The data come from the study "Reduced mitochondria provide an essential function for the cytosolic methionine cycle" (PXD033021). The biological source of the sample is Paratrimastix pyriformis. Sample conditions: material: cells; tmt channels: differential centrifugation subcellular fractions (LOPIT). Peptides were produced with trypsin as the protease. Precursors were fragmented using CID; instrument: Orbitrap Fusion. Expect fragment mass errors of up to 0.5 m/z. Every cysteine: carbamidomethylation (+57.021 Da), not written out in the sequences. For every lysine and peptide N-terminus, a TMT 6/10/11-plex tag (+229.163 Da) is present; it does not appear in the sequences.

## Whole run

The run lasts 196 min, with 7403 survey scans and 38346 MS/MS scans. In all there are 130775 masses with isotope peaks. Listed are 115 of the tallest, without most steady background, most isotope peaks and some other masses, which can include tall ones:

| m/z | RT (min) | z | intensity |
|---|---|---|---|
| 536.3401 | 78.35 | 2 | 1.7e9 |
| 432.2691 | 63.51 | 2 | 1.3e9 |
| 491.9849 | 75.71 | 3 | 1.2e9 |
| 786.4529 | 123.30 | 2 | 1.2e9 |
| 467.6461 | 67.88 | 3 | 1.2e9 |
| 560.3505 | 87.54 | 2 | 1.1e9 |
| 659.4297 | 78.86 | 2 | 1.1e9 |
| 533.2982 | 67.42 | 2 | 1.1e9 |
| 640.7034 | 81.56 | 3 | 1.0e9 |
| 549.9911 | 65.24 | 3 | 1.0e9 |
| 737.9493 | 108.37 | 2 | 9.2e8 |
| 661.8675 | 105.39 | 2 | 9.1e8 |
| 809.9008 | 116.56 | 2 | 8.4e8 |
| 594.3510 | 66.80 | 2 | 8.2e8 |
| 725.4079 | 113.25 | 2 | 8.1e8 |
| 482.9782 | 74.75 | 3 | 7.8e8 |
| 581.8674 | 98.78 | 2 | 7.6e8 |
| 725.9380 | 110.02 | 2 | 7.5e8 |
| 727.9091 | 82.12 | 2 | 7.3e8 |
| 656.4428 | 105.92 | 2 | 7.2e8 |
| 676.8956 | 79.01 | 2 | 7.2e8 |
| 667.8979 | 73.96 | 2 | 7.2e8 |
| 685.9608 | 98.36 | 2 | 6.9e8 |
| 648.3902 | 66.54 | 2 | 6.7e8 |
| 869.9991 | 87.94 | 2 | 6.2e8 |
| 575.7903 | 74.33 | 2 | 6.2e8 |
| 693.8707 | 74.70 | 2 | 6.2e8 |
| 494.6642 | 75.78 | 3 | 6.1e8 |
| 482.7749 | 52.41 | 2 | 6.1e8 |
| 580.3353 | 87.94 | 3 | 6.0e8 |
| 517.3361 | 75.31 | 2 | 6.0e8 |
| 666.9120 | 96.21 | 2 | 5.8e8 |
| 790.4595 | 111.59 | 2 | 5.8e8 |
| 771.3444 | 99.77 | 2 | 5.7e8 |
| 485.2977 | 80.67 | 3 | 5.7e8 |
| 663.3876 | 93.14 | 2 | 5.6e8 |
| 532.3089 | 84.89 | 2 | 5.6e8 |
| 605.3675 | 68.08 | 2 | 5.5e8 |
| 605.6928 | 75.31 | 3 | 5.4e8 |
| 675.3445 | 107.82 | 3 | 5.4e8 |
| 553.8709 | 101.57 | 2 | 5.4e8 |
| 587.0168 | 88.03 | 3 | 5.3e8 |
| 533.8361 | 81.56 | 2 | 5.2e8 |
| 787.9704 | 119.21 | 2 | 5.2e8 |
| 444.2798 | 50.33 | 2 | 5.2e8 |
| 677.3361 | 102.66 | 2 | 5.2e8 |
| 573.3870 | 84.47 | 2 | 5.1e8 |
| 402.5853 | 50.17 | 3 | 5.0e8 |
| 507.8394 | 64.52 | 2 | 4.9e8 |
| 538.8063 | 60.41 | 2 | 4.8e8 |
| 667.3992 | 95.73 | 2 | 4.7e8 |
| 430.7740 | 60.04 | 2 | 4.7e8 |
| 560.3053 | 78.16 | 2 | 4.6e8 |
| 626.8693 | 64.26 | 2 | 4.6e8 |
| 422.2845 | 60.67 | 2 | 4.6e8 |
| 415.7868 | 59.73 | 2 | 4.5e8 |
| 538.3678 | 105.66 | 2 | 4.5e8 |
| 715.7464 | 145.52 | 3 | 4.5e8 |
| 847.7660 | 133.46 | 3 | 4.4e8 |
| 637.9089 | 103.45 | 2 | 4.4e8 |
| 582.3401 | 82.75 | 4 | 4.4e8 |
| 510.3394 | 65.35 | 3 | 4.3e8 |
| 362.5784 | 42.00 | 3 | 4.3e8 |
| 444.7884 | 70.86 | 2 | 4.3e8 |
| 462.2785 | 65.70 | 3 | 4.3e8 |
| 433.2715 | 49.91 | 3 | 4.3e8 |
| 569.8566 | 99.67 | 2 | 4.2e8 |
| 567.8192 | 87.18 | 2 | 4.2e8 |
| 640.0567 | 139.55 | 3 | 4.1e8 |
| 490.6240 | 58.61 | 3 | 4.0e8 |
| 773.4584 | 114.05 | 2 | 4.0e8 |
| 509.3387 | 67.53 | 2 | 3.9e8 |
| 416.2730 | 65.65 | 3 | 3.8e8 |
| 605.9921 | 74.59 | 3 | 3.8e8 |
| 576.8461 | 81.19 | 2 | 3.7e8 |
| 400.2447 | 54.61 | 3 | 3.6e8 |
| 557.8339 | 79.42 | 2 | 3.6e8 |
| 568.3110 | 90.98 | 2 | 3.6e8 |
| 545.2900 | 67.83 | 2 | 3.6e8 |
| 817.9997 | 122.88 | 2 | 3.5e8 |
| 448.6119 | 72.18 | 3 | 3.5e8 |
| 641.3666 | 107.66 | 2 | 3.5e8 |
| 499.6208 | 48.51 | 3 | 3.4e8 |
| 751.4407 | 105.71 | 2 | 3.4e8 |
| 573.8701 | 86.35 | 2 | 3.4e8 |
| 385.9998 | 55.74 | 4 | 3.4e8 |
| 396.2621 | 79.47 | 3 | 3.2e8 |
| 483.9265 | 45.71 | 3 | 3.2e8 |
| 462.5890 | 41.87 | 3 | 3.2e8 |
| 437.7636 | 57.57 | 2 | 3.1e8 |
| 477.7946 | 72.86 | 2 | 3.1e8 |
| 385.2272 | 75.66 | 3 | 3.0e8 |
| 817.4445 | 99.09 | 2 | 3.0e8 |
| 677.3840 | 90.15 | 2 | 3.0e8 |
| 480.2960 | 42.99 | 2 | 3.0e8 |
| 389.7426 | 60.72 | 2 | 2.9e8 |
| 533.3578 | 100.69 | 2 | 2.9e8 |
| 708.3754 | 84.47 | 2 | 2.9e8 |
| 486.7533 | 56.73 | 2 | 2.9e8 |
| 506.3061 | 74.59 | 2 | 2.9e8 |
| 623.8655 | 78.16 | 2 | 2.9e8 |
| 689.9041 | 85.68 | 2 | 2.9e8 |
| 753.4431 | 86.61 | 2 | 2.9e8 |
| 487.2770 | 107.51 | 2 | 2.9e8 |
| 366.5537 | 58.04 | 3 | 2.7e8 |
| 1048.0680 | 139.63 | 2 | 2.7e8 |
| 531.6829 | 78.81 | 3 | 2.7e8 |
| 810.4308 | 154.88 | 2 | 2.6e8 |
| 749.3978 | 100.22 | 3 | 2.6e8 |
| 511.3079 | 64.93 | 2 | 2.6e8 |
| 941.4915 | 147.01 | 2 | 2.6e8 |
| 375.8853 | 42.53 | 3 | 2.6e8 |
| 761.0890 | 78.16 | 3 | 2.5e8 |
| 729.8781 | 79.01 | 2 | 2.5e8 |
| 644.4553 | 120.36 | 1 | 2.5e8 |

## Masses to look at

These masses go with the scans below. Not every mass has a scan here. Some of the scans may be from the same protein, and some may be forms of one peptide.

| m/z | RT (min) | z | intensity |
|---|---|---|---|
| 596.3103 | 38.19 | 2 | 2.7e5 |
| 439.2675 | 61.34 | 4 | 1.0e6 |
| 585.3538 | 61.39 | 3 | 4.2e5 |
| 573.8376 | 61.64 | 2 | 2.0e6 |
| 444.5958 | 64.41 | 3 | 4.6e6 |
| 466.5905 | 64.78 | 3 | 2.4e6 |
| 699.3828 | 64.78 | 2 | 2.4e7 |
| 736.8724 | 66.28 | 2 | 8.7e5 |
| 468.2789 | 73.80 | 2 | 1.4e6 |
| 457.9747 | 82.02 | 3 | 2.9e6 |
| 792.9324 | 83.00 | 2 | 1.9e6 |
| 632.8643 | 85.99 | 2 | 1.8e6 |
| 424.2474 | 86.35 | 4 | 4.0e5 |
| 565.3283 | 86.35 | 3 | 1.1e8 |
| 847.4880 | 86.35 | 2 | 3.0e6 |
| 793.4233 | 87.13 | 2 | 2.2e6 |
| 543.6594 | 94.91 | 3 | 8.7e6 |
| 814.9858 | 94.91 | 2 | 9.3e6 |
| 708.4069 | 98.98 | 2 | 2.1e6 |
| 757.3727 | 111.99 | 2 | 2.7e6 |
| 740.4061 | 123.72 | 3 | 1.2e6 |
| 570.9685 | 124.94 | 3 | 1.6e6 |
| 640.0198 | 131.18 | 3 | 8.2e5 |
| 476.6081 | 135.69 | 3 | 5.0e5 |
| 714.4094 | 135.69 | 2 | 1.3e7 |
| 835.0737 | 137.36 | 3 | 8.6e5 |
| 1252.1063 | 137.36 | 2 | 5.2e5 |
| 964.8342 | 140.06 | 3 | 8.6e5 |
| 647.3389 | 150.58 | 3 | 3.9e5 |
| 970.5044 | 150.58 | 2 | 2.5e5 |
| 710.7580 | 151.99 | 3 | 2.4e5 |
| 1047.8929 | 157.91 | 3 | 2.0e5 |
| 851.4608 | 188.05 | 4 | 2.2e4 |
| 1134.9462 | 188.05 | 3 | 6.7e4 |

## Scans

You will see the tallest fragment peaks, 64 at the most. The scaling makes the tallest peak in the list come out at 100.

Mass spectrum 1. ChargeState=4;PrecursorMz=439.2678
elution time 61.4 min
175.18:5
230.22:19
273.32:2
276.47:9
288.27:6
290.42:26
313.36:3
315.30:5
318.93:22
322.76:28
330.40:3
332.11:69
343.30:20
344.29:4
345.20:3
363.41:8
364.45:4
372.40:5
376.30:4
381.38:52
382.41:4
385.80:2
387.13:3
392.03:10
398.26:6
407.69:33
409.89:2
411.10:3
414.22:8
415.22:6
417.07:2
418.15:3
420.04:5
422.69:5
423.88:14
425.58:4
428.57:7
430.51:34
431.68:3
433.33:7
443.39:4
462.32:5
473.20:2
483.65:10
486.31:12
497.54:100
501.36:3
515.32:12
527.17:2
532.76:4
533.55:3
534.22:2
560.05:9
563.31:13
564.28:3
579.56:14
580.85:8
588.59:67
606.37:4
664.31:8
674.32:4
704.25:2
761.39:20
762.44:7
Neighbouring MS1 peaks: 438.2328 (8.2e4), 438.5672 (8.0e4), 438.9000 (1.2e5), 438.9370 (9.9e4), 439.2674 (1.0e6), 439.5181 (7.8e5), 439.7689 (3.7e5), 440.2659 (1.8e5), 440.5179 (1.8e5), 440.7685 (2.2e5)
Peptide call: LVHGKPTTWTR (99%)
Source protein: EXPERA domain-containing protein (PAPYR_5629, A0ABQ8UPM5)
Fragment ions:
- 175.18: y1
- 462.32: y3
- 563.31: y4
- 664.31: y5
- 761.39: y6
- 381.38: y6++
- 560.05: y7++
- 588.59: y8++
- 343.30: b1
- 290.42: b3++
- 318.93: b4++
- 497.54: b5++
- 332.11: b5+++
- 315.30: a1
- 579.56: y8-H2O++ or b3
- 564.28: y4 isotope
- 762.44: y6 isotope

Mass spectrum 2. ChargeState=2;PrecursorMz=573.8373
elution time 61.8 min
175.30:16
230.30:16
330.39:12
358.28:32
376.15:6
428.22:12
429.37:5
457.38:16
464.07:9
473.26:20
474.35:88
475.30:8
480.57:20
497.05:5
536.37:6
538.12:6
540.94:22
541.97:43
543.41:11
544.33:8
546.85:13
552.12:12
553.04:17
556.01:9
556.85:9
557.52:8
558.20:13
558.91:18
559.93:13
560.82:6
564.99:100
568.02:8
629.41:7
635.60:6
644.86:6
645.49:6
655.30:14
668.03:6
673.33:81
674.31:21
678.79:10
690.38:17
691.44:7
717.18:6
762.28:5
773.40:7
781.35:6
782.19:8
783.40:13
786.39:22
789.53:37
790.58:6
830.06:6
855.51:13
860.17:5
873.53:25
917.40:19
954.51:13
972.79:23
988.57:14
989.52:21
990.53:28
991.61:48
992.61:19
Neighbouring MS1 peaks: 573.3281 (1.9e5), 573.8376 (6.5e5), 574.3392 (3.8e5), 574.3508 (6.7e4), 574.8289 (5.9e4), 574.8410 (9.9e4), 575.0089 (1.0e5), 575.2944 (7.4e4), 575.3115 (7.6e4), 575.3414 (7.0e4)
Peptide call: QVSEISVR (99%)
Source protein: Translation initiation factor eIF2B subunit alpha (PAPYR_1308, A0ABQ8USM2)
Fragment ions:
- 175.30: y1
- 474.35: y4
- 690.38: y6
- 789.53: y7
- 358.28: b1
- 457.38: b2
- 544.33: b3
- 673.33: b4
- 786.39: b5
- 873.53: b6
- 855.51: b6-H2O
- 954.51: b7-H2O
- 330.39: a1
- 645.49: a4
- 564.99: parent-H2O++
- 475.30: y4 isotope
- 674.31: b4 isotope
- 691.44: y6 isotope
- 790.58: y7 isotope

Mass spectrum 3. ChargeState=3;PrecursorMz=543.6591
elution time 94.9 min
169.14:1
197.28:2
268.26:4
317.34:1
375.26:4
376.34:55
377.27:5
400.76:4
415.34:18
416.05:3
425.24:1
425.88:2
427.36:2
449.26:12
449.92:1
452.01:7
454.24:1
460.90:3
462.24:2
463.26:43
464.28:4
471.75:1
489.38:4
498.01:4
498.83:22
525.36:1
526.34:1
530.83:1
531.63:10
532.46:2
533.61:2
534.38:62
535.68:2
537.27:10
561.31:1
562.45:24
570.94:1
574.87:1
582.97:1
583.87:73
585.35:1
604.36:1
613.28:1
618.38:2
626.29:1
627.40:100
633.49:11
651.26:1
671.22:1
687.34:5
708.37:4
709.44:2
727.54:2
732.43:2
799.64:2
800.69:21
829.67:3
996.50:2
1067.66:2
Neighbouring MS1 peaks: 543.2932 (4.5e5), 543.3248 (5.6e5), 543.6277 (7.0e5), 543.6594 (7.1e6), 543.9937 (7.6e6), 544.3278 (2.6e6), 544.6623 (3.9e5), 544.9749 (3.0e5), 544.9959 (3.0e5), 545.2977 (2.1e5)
Peptide call: SPSADLPVAVSK (99%)
Source protein: Uncharacterized protein (PAPYR_4804, A0ABQ8UJ80)
Fragment ions:
- 376.34: y1
- 463.26: y2
- 562.45: y3
- 633.49: y4
- 732.43: y5
- 829.67: y6
- 415.34: y6++
- 687.34: b5
- 800.69: b6
- 400.76: b6++
- 449.26: b7++
- 996.50: b8
- 498.83: b8++
- 534.38: b9++
- 583.87: b10++
- 627.40: b11++
- 377.27: y1 isotope
- 464.28: y2 isotope

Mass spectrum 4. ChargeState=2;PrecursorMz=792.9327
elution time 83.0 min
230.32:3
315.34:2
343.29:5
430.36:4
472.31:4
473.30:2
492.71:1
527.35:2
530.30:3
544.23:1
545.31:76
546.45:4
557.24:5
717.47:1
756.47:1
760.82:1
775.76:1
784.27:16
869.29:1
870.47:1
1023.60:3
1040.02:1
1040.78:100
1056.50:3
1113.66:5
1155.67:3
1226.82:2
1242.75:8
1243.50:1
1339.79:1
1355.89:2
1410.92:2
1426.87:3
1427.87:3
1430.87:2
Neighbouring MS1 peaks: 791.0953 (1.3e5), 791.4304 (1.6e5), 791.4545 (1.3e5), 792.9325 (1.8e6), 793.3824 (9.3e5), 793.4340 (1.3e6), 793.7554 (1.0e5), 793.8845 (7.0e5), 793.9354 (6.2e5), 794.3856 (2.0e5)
Peptide call: ISDPNNNELLAR (99%)
Source protein: EXPERA domain-containing protein (PAPYR_5629, A0ABQ8UPM5)
Fragment ions:
- 1040.78: y9
- 1155.67: y10
- 1242.75: y11
- 343.29: b1
- 430.36: b2
- 545.31: b3
- 756.47: b5
- 870.47: b6
- 1113.66: b8
- 1339.79: b10
- 1410.92: b11
- 1023.60: y9-NH3
- 527.35: b3-H2O
- 315.34: a1
- 784.27: parent-H2O++
- 546.45: b3 isotope

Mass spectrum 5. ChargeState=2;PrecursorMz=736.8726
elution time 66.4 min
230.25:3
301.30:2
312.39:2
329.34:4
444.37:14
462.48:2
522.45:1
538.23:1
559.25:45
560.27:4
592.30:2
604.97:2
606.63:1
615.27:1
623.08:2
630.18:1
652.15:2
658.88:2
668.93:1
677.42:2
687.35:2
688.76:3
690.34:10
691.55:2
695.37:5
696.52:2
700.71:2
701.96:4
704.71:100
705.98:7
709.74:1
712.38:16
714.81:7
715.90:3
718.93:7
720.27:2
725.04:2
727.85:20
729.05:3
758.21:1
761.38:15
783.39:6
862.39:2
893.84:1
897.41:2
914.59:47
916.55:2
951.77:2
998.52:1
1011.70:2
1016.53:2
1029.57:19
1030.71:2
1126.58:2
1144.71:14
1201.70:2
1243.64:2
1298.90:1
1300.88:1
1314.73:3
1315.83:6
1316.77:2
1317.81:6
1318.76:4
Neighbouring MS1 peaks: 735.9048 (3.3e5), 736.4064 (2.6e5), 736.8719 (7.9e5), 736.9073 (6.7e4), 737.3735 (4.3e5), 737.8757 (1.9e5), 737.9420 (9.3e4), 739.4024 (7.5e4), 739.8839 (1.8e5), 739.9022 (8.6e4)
Peptide call: VDDMAPGTQGPR (99%)
Source protein: Hydrocephalus-inducing protein (PAPYR_1595, A0ABQ8UX09)
Fragment ions:
- 712.38: y7
- 783.39: y8
- 914.59: y9
- 1029.57: y10
- 444.37: b2
- 559.25: b3
- 690.34: b4
- 761.38: b5
- 1016.53: b8
- 1201.70: b10
- 695.37: y7-NH3
- 301.30: a1
- 1144.71: b9 or y11
- 727.85: parent-H2O++
- 560.27: b3 isotope
- 696.52: y7-NH3 isotope
- 1030.71: y10 isotope

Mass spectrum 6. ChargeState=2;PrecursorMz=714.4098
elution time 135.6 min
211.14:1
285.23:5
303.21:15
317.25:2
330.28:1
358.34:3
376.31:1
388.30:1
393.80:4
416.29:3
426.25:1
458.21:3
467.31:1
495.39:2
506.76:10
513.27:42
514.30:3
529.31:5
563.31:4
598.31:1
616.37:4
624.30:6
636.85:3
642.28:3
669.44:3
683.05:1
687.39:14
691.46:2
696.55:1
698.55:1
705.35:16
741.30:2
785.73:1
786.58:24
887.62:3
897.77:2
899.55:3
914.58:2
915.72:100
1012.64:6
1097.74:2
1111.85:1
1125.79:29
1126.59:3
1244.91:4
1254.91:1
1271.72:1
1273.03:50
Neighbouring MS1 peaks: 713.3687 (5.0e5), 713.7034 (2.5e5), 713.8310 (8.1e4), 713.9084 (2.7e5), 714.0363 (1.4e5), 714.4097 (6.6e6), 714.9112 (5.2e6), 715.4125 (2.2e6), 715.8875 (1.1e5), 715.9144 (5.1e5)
Peptide call: SVLSAVEPLFH (99%)
Source protein: Adenylate kinase (PAPYR_6951, A0ABQ8UE67)
Fragment ions:
- 303.21: y2
- 513.27: y4
- 642.28: y5
- 899.55: y8
- 506.76: y9++
- 529.31: b3
- 616.37: b4
- 687.39: b5
- 786.58: b6
- 915.72: b7
- 1125.79: b9
- 1273.03: b10
- 285.23: y2-H2O
- 624.30: y5-H2O
- 669.44: b5-H2O
- 887.62: a7
- 1244.91: a10
- 705.35: parent-H2O++
- 514.30: y4 isotope
- 1126.59: b9 isotope

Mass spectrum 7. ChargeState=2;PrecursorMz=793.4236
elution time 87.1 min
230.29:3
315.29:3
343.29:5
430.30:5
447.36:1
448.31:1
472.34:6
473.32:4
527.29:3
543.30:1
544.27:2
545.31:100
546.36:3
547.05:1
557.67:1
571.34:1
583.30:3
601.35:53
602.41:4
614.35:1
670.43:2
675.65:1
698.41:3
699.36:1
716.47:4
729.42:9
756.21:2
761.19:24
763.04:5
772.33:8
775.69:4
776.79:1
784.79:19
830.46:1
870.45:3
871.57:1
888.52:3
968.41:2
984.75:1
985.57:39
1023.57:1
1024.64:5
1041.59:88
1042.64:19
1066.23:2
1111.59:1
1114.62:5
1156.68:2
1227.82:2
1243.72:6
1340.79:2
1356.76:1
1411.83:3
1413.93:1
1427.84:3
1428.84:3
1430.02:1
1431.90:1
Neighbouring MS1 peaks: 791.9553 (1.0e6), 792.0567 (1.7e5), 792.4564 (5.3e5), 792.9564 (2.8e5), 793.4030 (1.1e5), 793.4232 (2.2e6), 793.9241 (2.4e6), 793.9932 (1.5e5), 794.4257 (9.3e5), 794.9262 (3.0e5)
Compared with scan 4, the neutral mass is about 0.98 Da heavier. The peaks in common include scan 4's b1, b2, b3 and b6.
Peptide call: ISDPNNN(+0.98)ELLAR (99%)
Source protein: EXPERA domain-containing protein (PAPYR_5629, A0ABQ8UPM5)
Fragment ions:
- 472.34: y4
- 601.35: y5
- 716.47: y6
- 1041.59: y9
- 1243.72: y11
- 343.29: b1
- 430.30: b2
- 545.31: b3
- 870.45: b6
- 985.57: b7
- 1114.62: b8
- 1227.82: b9
- 1411.83: b11
- 698.41: y6-H2O
- 1023.57: y9-H2O
- 1024.64: y9-NH3
- 527.29: b3-H2O
- 968.41: b7-NH3
- 315.29: a1
- 784.79: parent-H2O++
- 546.36: b3 isotope
- 602.41: y5 isotope
- 871.57: b6 isotope
- 1042.64: y9 isotope

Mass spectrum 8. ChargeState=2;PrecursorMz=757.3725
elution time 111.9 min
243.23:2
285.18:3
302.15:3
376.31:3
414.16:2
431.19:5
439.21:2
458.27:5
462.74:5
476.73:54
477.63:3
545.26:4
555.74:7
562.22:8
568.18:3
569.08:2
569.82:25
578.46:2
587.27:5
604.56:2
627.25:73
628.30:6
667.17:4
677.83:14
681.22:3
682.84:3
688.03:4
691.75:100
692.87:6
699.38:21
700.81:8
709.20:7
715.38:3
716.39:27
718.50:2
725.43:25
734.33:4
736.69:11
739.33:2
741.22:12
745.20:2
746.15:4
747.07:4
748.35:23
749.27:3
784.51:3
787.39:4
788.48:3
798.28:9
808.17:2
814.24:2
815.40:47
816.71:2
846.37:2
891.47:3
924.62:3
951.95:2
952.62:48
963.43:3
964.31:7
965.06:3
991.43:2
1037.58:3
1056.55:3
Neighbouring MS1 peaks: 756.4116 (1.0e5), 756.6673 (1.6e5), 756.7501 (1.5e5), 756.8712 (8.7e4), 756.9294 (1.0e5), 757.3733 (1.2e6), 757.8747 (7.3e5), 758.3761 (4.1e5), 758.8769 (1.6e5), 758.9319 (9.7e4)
Peptide call: VEEEVHWDEL (99%)
Source protein: Uncharacterized protein (PAPYR_4804, A0ABQ8UJ80)
Fragment ions:
- 562.22: y4
- 699.38: y5
- 798.28: y6
- 1056.55: y8
- 458.27: b2
- 587.27: b3
- 716.39: b4
- 815.40: b5
- 952.62: b6
- 476.73: b6++
- 569.82: b7++
- 627.25: b8++
- 691.75: b9++
- 681.22: y5-H2O
- 787.39: a5
- 748.35: parent-H2O++

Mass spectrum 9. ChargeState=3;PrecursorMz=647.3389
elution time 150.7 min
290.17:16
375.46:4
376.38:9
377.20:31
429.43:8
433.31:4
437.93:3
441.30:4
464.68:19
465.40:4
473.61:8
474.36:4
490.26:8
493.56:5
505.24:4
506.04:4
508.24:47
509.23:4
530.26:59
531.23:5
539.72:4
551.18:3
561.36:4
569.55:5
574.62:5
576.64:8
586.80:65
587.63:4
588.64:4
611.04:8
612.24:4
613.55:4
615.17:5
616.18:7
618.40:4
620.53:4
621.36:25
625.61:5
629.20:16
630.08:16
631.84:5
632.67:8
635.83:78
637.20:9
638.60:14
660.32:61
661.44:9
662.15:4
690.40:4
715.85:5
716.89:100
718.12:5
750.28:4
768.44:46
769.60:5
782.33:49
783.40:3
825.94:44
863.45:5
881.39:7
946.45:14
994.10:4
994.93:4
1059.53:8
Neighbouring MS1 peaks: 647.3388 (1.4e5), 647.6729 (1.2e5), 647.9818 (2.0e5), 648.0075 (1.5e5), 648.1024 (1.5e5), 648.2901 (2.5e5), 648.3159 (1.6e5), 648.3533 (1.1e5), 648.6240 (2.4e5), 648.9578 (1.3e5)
Peptide call: VNDTESALLFLMSDR (99%)
Source protein: Uncharacterized protein (PAPYR_12402, A0ABQ8U8Q1)
Fragment ions:
- 290.17: y2
- 377.20: y3
- 508.24: y4
- 621.36: y5
- 768.44: y6
- 881.39: y7
- 441.30: y7++
- 946.45: b7
- 473.61: b7++
- 1059.53: b8
- 586.80: b9++
- 660.32: b10++
- 716.89: b11++
- 782.33: b12++
- 825.94: b13++
- 490.26: y4-H2O
- 863.45: y7-H2O
- 464.68: b7-H2O++
- 530.26: b8++ or a3
- 509.23: y4 isotope
- 769.60: y6 isotope

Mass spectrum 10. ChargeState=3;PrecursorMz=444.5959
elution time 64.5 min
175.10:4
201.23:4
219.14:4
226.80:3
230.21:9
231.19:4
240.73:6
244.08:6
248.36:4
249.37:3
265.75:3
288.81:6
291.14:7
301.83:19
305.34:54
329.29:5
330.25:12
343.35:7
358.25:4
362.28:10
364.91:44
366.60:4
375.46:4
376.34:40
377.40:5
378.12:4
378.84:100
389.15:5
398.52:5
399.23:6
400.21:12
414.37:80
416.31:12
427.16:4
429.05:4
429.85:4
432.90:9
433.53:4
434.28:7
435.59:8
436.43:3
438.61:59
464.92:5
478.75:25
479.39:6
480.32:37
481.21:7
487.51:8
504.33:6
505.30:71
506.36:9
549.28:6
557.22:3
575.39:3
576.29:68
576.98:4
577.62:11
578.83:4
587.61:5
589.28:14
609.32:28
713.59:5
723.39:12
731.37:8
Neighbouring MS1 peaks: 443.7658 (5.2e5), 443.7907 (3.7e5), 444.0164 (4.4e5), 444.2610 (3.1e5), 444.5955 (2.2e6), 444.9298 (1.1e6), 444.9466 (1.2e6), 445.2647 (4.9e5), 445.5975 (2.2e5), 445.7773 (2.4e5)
Peptide call: LHEFAEK (99%)
Source protein: Adenylate kinase (PAPYR_6951, A0ABQ8UE67)
Fragment ions:
- 376.34: y1
- 505.30: y2
- 576.29: y3
- 723.39: y4
- 362.28: y4++
- 480.32: b2
- 609.32: b3
- 305.34: b3++
- 378.84: b4++
- 414.37: b5++
- 478.75: b6++
- 358.25: y1-H2O
- 438.61: parent-H2O+++
- 377.40: y1 isotope
- 481.21: b2 isotope
- 506.36: y2 isotope

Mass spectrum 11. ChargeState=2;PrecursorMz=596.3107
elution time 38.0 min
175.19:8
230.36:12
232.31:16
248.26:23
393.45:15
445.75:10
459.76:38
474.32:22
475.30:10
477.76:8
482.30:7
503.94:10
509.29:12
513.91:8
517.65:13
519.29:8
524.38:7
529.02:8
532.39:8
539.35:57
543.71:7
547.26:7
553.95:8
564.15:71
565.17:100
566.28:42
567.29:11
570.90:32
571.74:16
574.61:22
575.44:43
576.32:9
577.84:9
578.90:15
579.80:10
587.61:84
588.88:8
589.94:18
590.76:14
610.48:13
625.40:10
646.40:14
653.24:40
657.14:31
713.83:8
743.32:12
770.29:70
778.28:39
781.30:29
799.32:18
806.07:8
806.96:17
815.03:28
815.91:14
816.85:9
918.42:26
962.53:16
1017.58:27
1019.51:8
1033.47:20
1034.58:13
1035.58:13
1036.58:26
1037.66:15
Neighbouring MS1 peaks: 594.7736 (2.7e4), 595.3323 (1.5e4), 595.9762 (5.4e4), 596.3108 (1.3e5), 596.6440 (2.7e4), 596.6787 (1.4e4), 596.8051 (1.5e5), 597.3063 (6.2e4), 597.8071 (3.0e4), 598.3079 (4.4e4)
Peptide call: YMEQHVR (60%); alternatively something else (40%)
Source protein: Folate-sensitive fragile site protein Fra10Ac1 (PAPYR_3772, A0ABQ8UR76), if the peptide is right
Fragment ions:
- 175.19: y1
- 539.35: y4
- 799.32: y6
- 524.38: b2
- 653.24: b3
- 781.30: b4
- 918.42: b5
- 459.76: b5++
- 1017.58: b6
- 625.40: a3
- 587.61: parent-H2O++

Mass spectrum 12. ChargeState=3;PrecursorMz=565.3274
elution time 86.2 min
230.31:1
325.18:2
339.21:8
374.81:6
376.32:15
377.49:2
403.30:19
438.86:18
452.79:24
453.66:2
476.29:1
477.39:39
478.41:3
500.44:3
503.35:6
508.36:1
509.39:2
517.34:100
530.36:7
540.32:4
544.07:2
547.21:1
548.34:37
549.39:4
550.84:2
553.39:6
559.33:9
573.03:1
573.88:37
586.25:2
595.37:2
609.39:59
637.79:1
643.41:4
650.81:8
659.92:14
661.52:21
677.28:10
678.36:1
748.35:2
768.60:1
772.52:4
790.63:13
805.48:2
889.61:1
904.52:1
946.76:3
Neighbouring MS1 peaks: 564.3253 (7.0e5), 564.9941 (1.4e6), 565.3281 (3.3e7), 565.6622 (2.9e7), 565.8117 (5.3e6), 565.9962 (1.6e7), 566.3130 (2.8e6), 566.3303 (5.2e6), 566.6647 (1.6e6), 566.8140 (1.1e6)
Peptide call: YFHAGVELATK (99%)
Source protein: EXPERA domain-containing protein (PAPYR_5629, A0ABQ8UPM5)
Fragment ions:
- 376.32: y1
- 477.39: y2
- 548.34: y3
- 661.52: y4
- 790.63: y5
- 889.61: y6
- 946.76: y7
- 540.32: b2
- 677.28: b3
- 339.21: b3++
- 748.35: b4
- 374.81: b4++
- 805.48: b5
- 403.30: b5++
- 904.52: b6
- 452.79: b6++
- 517.34: b7++
- 573.88: b8++
- 609.39: b9++
- 659.92: b10++
- 530.36: y3-H2O
- 772.52: y5-H2O
- 500.44: y8-H2O++
- 559.33: parent-H2O+++
- 377.49: y1 isotope
- 478.41: y2 isotope
- 549.39: y3 isotope
- 678.36: b3 isotope

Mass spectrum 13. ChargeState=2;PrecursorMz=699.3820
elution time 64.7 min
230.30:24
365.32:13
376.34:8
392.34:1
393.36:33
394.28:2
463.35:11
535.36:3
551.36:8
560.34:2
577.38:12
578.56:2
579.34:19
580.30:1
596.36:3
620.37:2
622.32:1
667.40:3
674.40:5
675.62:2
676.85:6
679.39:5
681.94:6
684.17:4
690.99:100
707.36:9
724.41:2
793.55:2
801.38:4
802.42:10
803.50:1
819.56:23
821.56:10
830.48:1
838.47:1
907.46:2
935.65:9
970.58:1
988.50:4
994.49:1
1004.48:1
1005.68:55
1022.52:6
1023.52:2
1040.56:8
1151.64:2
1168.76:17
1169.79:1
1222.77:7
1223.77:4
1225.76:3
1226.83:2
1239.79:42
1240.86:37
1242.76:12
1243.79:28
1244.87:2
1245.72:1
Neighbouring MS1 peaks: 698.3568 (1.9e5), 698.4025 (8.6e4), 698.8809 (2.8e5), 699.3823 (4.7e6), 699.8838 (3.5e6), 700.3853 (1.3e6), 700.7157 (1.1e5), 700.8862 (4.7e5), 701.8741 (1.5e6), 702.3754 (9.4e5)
Peptide call: YWQNNSK (99%)
Source protein: EXPERA domain-containing protein (PAPYR_5629, A0ABQ8UPM5)
Fragment ions:
- 376.34: y1
- 463.35: y2
- 577.38: y3
- 819.56: y5
- 1005.68: y6
- 393.36: b1
- 579.34: b2
- 707.36: b3
- 821.56: b4
- 935.65: b5
- 1022.52: b6
- 674.40: y4-NH3
- 801.38: y5-H2O
- 802.42: y5-NH3
- 988.50: y6-NH3
- 365.32: a1
- 551.36: a2
- 679.39: a3
- 394.28: b1 isotope
- 578.56: y3 isotope
- 580.30: b2 isotope
- 1023.52: b6 isotope

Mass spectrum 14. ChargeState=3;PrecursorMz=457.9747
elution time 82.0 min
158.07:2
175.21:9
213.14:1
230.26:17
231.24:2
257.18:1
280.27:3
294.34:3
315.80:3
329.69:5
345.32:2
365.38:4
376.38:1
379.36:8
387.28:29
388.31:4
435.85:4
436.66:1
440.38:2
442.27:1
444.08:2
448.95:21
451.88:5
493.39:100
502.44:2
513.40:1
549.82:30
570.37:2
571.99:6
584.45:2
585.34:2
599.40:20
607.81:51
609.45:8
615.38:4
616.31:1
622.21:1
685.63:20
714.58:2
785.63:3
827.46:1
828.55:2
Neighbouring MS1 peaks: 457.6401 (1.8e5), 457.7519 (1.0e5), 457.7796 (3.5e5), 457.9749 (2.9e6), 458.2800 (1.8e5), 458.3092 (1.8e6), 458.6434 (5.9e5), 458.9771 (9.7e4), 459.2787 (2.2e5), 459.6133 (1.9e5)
Peptide call: KAVLDIVR (90%); alternatively KGILDLVR (5%)
Another sequence also explains some of the peaks.
Source protein: Uncharacterized protein (PAPYR_4804, A0ABQ8UJ80)
Fragment ions, taking the likeliest candidate:
- 175.21: y1
- 387.28: y3
- 502.44: y4
- 615.38: y5
- 785.63: y7
- 294.34: b1++
- 379.36: b3++
- 435.85: b4++
- 493.39: b5++
- 549.82: b6++
- 599.40: b7++
- 388.31: y3 isotope
- 616.31: y5 isotope

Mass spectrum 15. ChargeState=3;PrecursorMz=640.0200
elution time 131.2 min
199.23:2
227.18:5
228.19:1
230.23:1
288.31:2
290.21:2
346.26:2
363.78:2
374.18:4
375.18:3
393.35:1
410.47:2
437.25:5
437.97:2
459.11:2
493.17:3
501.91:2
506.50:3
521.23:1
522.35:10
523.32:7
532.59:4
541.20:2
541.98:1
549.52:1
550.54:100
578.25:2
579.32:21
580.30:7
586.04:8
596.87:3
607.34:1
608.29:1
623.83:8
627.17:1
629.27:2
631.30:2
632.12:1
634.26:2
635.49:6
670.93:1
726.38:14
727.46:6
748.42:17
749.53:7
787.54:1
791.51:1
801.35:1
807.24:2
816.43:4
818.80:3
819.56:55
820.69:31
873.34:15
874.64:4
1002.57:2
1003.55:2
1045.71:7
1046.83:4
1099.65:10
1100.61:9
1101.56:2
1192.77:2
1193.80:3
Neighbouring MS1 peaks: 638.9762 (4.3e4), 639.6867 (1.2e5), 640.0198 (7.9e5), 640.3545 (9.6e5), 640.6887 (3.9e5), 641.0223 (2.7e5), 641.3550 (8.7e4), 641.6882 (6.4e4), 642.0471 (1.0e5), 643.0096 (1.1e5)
Peptide call: YLELAPEFFGPHLR (99%)
Source protein: DNA-directed RNA polymerase II subunit RPB7 (PAPYR_3274, A0ABQ8UN72)
Fragment ions:
- 522.35: y4
- 579.32: y5
- 726.38: y6
- 363.78: y6++
- 873.34: y7
- 437.25: y7++
- 1099.65: y9
- 550.54: y9++
- 586.04: y10++
- 506.50: b2
- 635.49: b3
- 748.42: b4
- 819.56: b5
- 1045.71: b7
- 1192.77: b8
- 596.87: b8++
- 580.30: y5 isotope
- 727.46: y6 isotope
- 749.53: b4 isotope
- 820.69: b5 isotope
- 1046.83: b7 isotope
- 1100.61: y9 isotope

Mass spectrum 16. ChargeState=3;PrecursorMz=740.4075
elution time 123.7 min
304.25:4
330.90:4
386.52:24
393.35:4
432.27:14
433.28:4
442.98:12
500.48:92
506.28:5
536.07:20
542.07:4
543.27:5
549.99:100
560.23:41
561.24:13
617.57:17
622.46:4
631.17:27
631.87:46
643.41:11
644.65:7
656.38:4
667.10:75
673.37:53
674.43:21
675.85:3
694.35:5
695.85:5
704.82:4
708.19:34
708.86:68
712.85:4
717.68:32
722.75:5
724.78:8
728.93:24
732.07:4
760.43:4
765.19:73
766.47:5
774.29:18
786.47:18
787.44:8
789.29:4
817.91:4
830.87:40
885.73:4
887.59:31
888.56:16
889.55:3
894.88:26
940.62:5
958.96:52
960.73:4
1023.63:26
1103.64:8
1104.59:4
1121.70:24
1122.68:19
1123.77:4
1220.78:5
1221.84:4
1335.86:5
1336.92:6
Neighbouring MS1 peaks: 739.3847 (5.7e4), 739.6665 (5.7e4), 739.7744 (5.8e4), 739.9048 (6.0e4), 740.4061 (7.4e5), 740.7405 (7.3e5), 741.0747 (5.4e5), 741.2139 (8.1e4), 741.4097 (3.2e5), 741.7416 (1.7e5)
Peptide call: YIHQLDVYATLLQQER (99%)
Source protein: Serine/threonine-protein kinase sepA (PAPYR_5555, A0ABQ8UH66)
Fragment ions:
- 304.25: y2
- 432.27: y3
- 560.23: y4
- 673.37: y5
- 786.47: y6
- 887.59: y7
- 1121.70: y9
- 1220.78: y10
- 1335.86: y11
- 724.78: y12++
- 789.29: y13++
- 393.35: b1
- 506.28: b2
- 643.41: b3
- 386.52: b4++
- 442.98: b5++
- 500.48: b6++
- 549.99: b7++
- 631.17: b8++
- 667.10: b9++
- 717.68: b10++
- 774.29: b11++
- 830.87: b12++
- 894.88: b13++
- 958.96: b14++
- 543.27: y4-NH3
- 656.38: y5-NH3
- 940.62: y8-H2O
- 1103.64: y9-H2O
- 622.46: b8-H2O++
- 765.19: b11-H2O++
- 885.73: b13-H2O++
- 433.28: y3 isotope
- 561.24: y4 isotope
- 674.43: y5 isotope
- 787.44: y6 isotope
- 888.56: y7 isotope
- 1104.59: y9-H2O isotope
- 1122.68: y9 isotope
- 1221.84: y10 isotope

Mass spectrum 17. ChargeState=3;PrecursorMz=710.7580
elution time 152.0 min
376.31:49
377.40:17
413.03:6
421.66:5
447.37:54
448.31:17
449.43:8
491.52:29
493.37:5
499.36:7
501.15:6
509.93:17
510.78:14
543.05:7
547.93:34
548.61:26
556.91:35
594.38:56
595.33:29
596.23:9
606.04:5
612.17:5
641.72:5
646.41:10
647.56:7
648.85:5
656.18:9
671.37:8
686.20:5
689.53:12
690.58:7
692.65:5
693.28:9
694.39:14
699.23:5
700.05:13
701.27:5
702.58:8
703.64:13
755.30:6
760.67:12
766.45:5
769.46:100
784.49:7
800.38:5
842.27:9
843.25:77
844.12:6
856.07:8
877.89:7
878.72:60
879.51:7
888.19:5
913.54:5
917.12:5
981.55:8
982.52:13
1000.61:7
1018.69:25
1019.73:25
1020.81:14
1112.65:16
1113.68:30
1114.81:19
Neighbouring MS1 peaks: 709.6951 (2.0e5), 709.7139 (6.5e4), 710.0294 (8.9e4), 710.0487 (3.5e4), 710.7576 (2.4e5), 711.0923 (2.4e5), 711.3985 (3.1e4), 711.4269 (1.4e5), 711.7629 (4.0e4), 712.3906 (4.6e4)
Peptide call: LPQDASASLPTLLFAK (80%); alternatively something else (20%)
Source protein: Uncharacterized protein (PAPYR_732, A0ABQ8UUB6), if the peptide is right
Fragment ions:
- 376.31: y1
- 447.37: y2
- 594.38: y3
- 1018.69: y7
- 509.93: y7++
- 1112.65: b9
- 556.91: b9++
- 656.18: b11++
- 1000.61: y7-H2O
- 981.55: b8-H2O
- 982.52: b8-NH3
- 491.52: b8-H2O++
- 547.93: b9-H2O++
- 703.64: b12-H2O++
- 377.40: y1 isotope
- 448.31: y2 isotope
- 595.33: y3 isotope

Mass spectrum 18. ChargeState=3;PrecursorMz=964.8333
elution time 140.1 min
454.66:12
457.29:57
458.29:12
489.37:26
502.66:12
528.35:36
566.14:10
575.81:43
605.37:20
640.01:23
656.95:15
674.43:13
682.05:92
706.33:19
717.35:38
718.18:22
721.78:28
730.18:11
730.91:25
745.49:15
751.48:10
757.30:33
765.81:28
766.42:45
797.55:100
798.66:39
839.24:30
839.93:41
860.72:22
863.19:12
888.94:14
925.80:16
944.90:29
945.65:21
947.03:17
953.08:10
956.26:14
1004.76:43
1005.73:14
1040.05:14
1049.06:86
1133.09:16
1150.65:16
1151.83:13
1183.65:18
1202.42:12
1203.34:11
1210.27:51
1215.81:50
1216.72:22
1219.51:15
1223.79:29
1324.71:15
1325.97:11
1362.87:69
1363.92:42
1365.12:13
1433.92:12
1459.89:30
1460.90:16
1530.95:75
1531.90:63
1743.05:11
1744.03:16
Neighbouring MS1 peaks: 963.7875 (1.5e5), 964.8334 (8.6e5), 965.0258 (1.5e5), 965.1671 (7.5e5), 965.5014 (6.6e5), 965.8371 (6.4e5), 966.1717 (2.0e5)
Peptide call: FALLADGSPNPFAPDPQQPATAPGGAR (90%)
Source protein: Hydrocephalus-inducing protein (PAPYR_1595, A0ABQ8UX09)
Fragment ions:
- 457.29: y5
- 528.35: y6
- 797.55: y9
- 1150.65: y12
- 1362.87: y14
- 682.05: y14++
- 1433.92: y15
- 717.35: y15++
- 944.90: y19++
- 674.43: b4
- 745.49: b5
- 860.72: b6
- 1004.76: b8
- 1215.81: b10
- 1459.89: b12
- 1530.95: b13
- 1743.05: b15
- 757.30: b13-H2O++
- 863.19: b15-H2O++
- 458.29: y5 isotope
- 798.66: y9 isotope
- 1005.73: b8 isotope
- 1151.83: y12 isotope
- 1216.72: b10 isotope
- 1363.92: y14 isotope
- 1460.90: b12 isotope
- 1531.90: b13 isotope

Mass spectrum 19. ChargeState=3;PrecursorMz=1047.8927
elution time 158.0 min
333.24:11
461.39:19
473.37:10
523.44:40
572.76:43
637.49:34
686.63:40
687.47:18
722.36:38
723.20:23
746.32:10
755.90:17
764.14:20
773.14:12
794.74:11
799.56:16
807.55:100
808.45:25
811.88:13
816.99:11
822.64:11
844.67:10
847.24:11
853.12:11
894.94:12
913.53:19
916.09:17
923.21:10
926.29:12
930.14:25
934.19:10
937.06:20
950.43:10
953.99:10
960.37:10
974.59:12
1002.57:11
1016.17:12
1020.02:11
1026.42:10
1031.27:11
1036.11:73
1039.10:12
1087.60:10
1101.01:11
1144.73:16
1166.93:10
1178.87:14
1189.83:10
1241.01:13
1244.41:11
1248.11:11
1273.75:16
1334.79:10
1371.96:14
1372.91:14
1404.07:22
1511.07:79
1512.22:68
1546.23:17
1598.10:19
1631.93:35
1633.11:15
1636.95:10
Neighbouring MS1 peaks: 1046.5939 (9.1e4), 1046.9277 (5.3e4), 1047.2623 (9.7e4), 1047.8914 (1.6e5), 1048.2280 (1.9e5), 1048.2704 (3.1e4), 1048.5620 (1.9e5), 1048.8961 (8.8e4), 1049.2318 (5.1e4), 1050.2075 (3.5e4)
Peptide call: DLPQQYAVEVATSPDGPALLTATLGASAR (90%)
Source protein: DNA double-strand break repair Rad50 ATPase (PAPYR_7338, A0ABQ8UHA0)
Fragment ions:
- 333.24: y3
- 461.39: y5
- 1511.07: y16
- 755.90: y16++
- 1598.10: y17
- 799.56: y17++
- 974.59: b6
- 523.44: b7++
- 1273.75: b9
- 637.49: b9++
- 1372.91: b10
- 773.14: b12++
- 1631.93: b13
- 926.29: y20-H2O++
- 913.53: b15-H2O++
- 1189.83: b21-H2O++
- 572.76: y12++ or b8++
- 1144.73: y12 or b8
- 1512.22: y16 isotope
- 1633.11: b13 isotope

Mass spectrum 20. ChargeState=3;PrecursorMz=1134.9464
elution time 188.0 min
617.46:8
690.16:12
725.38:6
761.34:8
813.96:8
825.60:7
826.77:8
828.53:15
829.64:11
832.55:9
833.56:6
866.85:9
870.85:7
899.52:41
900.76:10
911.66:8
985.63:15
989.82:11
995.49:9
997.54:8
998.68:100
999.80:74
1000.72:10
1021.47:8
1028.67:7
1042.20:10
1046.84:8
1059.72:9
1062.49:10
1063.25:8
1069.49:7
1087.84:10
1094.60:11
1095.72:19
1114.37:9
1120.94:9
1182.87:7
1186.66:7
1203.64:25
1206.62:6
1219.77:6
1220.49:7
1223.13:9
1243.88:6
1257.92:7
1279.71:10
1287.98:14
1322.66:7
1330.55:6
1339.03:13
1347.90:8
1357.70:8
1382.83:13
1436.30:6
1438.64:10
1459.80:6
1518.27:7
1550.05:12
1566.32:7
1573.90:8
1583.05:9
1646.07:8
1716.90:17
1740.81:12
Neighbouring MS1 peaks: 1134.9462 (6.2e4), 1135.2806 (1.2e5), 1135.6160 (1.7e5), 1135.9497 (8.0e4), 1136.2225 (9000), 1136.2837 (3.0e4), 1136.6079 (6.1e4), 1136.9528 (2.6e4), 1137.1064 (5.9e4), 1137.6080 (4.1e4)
Peptide call: SALDVLAVPSPSPSLGTSFQGTTGAAAGTLISSI (90%)
Source protein: Sister chromatid cohesion protein DCC1 (PAPYR_3895, A0ABQ8UM11)
Fragment ions:
- 761.34: y8
- 832.55: y9
- 1219.77: y14
- 828.53: b6
- 899.52: b7
- 998.68: b8
- 1095.72: b9
- 1182.87: b10
- 1279.71: b11
- 911.66: b17++
- 1028.67: b19++
- 1357.70: b27++
- 1436.30: b29++
- 1646.07: b15-H2O
- 833.56: y9 isotope
- 999.80: b8 isotope

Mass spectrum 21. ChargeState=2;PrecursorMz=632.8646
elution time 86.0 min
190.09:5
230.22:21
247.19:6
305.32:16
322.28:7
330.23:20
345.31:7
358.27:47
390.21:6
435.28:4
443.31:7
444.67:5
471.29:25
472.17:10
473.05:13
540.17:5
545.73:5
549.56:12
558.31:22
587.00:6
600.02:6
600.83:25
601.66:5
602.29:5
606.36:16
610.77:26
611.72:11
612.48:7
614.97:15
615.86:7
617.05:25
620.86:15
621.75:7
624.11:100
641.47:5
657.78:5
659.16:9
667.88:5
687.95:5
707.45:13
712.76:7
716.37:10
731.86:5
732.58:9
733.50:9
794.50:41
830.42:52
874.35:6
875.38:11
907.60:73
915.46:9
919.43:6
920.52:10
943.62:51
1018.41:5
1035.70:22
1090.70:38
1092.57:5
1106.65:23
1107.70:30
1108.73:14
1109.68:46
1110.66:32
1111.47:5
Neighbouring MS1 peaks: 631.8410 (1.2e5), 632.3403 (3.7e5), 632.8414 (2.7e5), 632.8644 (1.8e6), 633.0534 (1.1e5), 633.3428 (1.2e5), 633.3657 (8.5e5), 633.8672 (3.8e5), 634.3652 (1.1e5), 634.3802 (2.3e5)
Peptide call: QLSTGNIFR (99%)
Source protein: Adenylate kinase (PAPYR_6951, A0ABQ8UE67)
Fragment ions:
- 322.28: y2
- 435.28: y3
- 606.36: y5
- 707.45: y6
- 794.50: y7
- 907.60: y8
- 358.27: b1
- 471.29: b2
- 558.31: b3
- 716.37: b5
- 830.42: b6
- 943.62: b7
- 1090.70: b8
- 641.47: b4-H2O
- 330.23: a1
- 443.31: a2
- 624.11: parent-H2O++
- 472.17: b2 isotope

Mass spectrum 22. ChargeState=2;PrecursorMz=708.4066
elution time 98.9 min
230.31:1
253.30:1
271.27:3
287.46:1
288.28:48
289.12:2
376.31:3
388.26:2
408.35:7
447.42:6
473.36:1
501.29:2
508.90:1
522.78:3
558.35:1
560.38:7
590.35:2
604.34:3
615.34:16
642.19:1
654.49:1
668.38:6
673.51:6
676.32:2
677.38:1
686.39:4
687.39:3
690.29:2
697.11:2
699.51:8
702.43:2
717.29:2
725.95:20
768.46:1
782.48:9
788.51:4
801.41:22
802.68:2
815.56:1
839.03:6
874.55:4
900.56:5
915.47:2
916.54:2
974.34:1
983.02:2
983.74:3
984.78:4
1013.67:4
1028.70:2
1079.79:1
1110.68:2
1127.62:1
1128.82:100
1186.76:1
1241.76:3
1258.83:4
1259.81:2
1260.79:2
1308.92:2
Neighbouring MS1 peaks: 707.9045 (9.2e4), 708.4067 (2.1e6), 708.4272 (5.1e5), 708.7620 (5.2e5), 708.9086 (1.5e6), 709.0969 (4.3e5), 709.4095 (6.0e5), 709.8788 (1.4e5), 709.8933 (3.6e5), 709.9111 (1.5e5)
Peptide call: ALSNDEGVLIR (95%)
Source protein: Serine/threonine-protein kinase sepA (PAPYR_5555, A0ABQ8UH66)
Fragment ions:
- 288.28: y2
- 686.39: y6
- 801.41: y7
- 915.47: y8
- 501.29: b3
- 615.34: b4
- 1128.82: b9
- 1241.76: b10
- 668.38: y6-H2O
- 1110.68: b9-H2O
- 702.43: a5
- 699.51: parent-H2O++

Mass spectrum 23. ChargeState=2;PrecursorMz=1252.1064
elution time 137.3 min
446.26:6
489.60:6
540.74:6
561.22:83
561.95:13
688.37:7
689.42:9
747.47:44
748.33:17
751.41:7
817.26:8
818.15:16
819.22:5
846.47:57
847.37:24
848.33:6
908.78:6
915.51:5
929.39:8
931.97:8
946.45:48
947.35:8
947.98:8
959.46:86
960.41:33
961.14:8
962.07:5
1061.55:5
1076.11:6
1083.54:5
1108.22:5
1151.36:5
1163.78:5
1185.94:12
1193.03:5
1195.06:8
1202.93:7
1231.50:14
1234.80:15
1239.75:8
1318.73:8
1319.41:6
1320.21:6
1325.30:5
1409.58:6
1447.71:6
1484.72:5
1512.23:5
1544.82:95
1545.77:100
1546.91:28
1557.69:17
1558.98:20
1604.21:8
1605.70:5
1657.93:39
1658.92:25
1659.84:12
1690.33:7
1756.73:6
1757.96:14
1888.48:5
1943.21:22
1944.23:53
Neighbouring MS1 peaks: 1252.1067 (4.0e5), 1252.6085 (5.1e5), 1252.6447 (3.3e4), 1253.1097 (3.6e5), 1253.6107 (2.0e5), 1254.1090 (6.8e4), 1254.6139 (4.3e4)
Peptide call: ESDWVLPESAVDEEAAELER (99%)
Source protein: Serine/threonine-protein kinase sepA (PAPYR_5555, A0ABQ8UH66)
Fragment ions:
- 688.37: y6
- 817.26: y7
- 946.45: y8
- 1061.55: y9
- 1231.50: y11
- 1318.73: y12
- 1447.71: y13
- 1544.82: y14
- 1657.93: y15
- 1756.73: y16
- 1943.21: y17
- 446.26: b2
- 561.22: b3
- 747.47: b4
- 846.47: b5
- 959.46: b6
- 1185.94: b8
- 1557.69: b12
- 929.39: y8-NH3
- 748.33: b4 isotope
- 847.37: b5 isotope
- 947.35: y8 isotope
- 960.41: b6 isotope
- 1545.77: y14 isotope
- 1658.92: y15 isotope

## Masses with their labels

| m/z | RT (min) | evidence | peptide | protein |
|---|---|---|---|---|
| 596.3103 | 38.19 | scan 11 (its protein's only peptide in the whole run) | YMEQHVR (uncertain) | Folate-sensitive fragile site protein Fra10Ac1 (A0ABQ8UR76), if the peptide is right (rests on one peptide) |
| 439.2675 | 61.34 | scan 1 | LVHGKPTTWTR | EXPERA domain-containing protein (A0ABQ8UPM5) |
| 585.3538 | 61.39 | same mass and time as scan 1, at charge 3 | LVHGKPTTWTR | EXPERA domain-containing protein (A0ABQ8UPM5) |
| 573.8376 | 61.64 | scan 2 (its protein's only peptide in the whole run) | QVSEISVR | Translation initiation factor eIF2B subunit alpha (A0ABQ8USM2) (rests on one peptide) |
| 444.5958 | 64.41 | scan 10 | LHEFAEK | Adenylate kinase (A0ABQ8UE67) |
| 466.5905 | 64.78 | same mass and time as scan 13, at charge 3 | YWQNNSK | EXPERA domain-containing protein (A0ABQ8UPM5) |
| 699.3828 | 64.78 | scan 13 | YWQNNSK | EXPERA domain-containing protein (A0ABQ8UPM5) |
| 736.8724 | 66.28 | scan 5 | VDDMAPGTQGPR | Hydrocephalus-inducing protein (A0ABQ8UX09) |
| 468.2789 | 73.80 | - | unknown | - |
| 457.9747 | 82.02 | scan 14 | KAVLDIVR | Uncharacterized protein (A0ABQ8UJ80) |
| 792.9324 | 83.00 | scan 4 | ISDPNNNELLAR | EXPERA domain-containing protein (A0ABQ8UPM5) |
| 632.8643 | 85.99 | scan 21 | QLSTGNIFR | Adenylate kinase (A0ABQ8UE67) |
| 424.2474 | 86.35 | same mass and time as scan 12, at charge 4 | YFHAGVELATK | EXPERA domain-containing protein (A0ABQ8UPM5) |
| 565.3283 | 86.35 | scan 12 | YFHAGVELATK | EXPERA domain-containing protein (A0ABQ8UPM5) |
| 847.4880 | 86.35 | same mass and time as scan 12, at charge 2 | YFHAGVELATK | EXPERA domain-containing protein (A0ABQ8UPM5) |
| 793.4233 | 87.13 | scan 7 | ISDPNNN(+0.98)ELLAR | EXPERA domain-containing protein (A0ABQ8UPM5) |
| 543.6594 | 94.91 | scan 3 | SPSADLPVAVSK | Uncharacterized protein (A0ABQ8UJ80) |
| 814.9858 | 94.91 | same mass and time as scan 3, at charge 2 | SPSADLPVAVSK | Uncharacterized protein (A0ABQ8UJ80) |
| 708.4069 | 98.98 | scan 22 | ALSNDEGVLIR | Serine/threonine-protein kinase sepA (A0ABQ8UH66) |
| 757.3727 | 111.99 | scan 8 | VEEEVHWDEL | Uncharacterized protein (A0ABQ8UJ80) |
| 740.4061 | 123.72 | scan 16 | YIHQLDVYATLLQQER | Serine/threonine-protein kinase sepA (A0ABQ8UH66) |
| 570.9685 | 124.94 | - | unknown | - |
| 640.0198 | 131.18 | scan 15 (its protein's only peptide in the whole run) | YLELAPEFFGPHLR | DNA-directed RNA polymerase II subunit RPB7 (A0ABQ8UN72) (rests on one peptide) |
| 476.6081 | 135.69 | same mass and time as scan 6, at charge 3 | SVLSAVEPLFH | Adenylate kinase (A0ABQ8UE67) |
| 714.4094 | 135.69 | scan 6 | SVLSAVEPLFH | Adenylate kinase (A0ABQ8UE67) |
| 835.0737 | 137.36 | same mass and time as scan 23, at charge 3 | ESDWVLPESAVDEEAAELER | Serine/threonine-protein kinase sepA (A0ABQ8UH66) |
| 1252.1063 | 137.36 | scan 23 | ESDWVLPESAVDEEAAELER | Serine/threonine-protein kinase sepA (A0ABQ8UH66) |
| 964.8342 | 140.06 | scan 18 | FALLADGSPNPFAPDPQQPATAPGGAR | Hydrocephalus-inducing protein (A0ABQ8UX09) |
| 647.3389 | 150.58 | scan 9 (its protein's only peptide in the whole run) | VNDTESALLFLMSDR | Uncharacterized protein (A0ABQ8U8Q1) (rests on one peptide) |
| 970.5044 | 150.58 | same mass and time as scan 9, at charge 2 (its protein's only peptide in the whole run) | VNDTESALLFLMSDR | Uncharacterized protein (A0ABQ8U8Q1) (rests on one peptide) |
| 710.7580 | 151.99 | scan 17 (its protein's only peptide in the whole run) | LPQDASASLPTLLFAK (uncertain) | Uncharacterized protein (A0ABQ8UUB6), if the peptide is right (rests on one peptide) |
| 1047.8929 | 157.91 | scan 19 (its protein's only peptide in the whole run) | DLPQQYAVEVATSPDGPALLTATLGASAR | DNA double-strand break repair Rad50 ATPase (A0ABQ8UHA0) (rests on one peptide) |
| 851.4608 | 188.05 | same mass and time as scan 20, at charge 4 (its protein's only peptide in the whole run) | SALDVLAVPSPSPSLGTSFQGTTGAAAGTLISSI | Sister chromatid cohesion protein DCC1 (A0ABQ8UM11) (rests on one peptide) |
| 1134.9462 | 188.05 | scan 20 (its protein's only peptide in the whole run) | SALDVLAVPSPSPSLGTSFQGTTGAAAGTLISSI | Sister chromatid cohesion protein DCC1 (A0ABQ8UM11) (rests on one peptide) |

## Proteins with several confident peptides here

- Scans 1, 4, 7, 12 and 13: 4 peptides of EXPERA domain-containing protein (PAPYR_5629, A0ABQ8UPM5). These scans cover residues 32-42, 111-121, 141-147 and 149-160 of its 297 residues.
- Scans 3, 8 and 14: 3 peptides of Uncharacterized protein (PAPYR_4804, A0ABQ8UJ80). These scans cover residues 21-32, 58-65 and 262-271 of its 271 residues.
- Scans 5 and 18: 2 peptides of Hydrocephalus-inducing protein (PAPYR_1595, A0ABQ8UX09). These scans cover residues 244-270 and 1144-1155 of its 2640 residues.
- Scans 6, 10 and 21: 3 peptides of Adenylate kinase (PAPYR_6951, A0ABQ8UE67). These scans cover residues 34-42, 227-233 and 266-276 of its 276 residues.
- Scans 16, 22 and 23: 3 peptides of Serine/threonine-protein kinase sepA (PAPYR_5555, A0ABQ8UH66). These scans cover residues 550-569, 585-600 and 1162-1172 of its 1188 residues.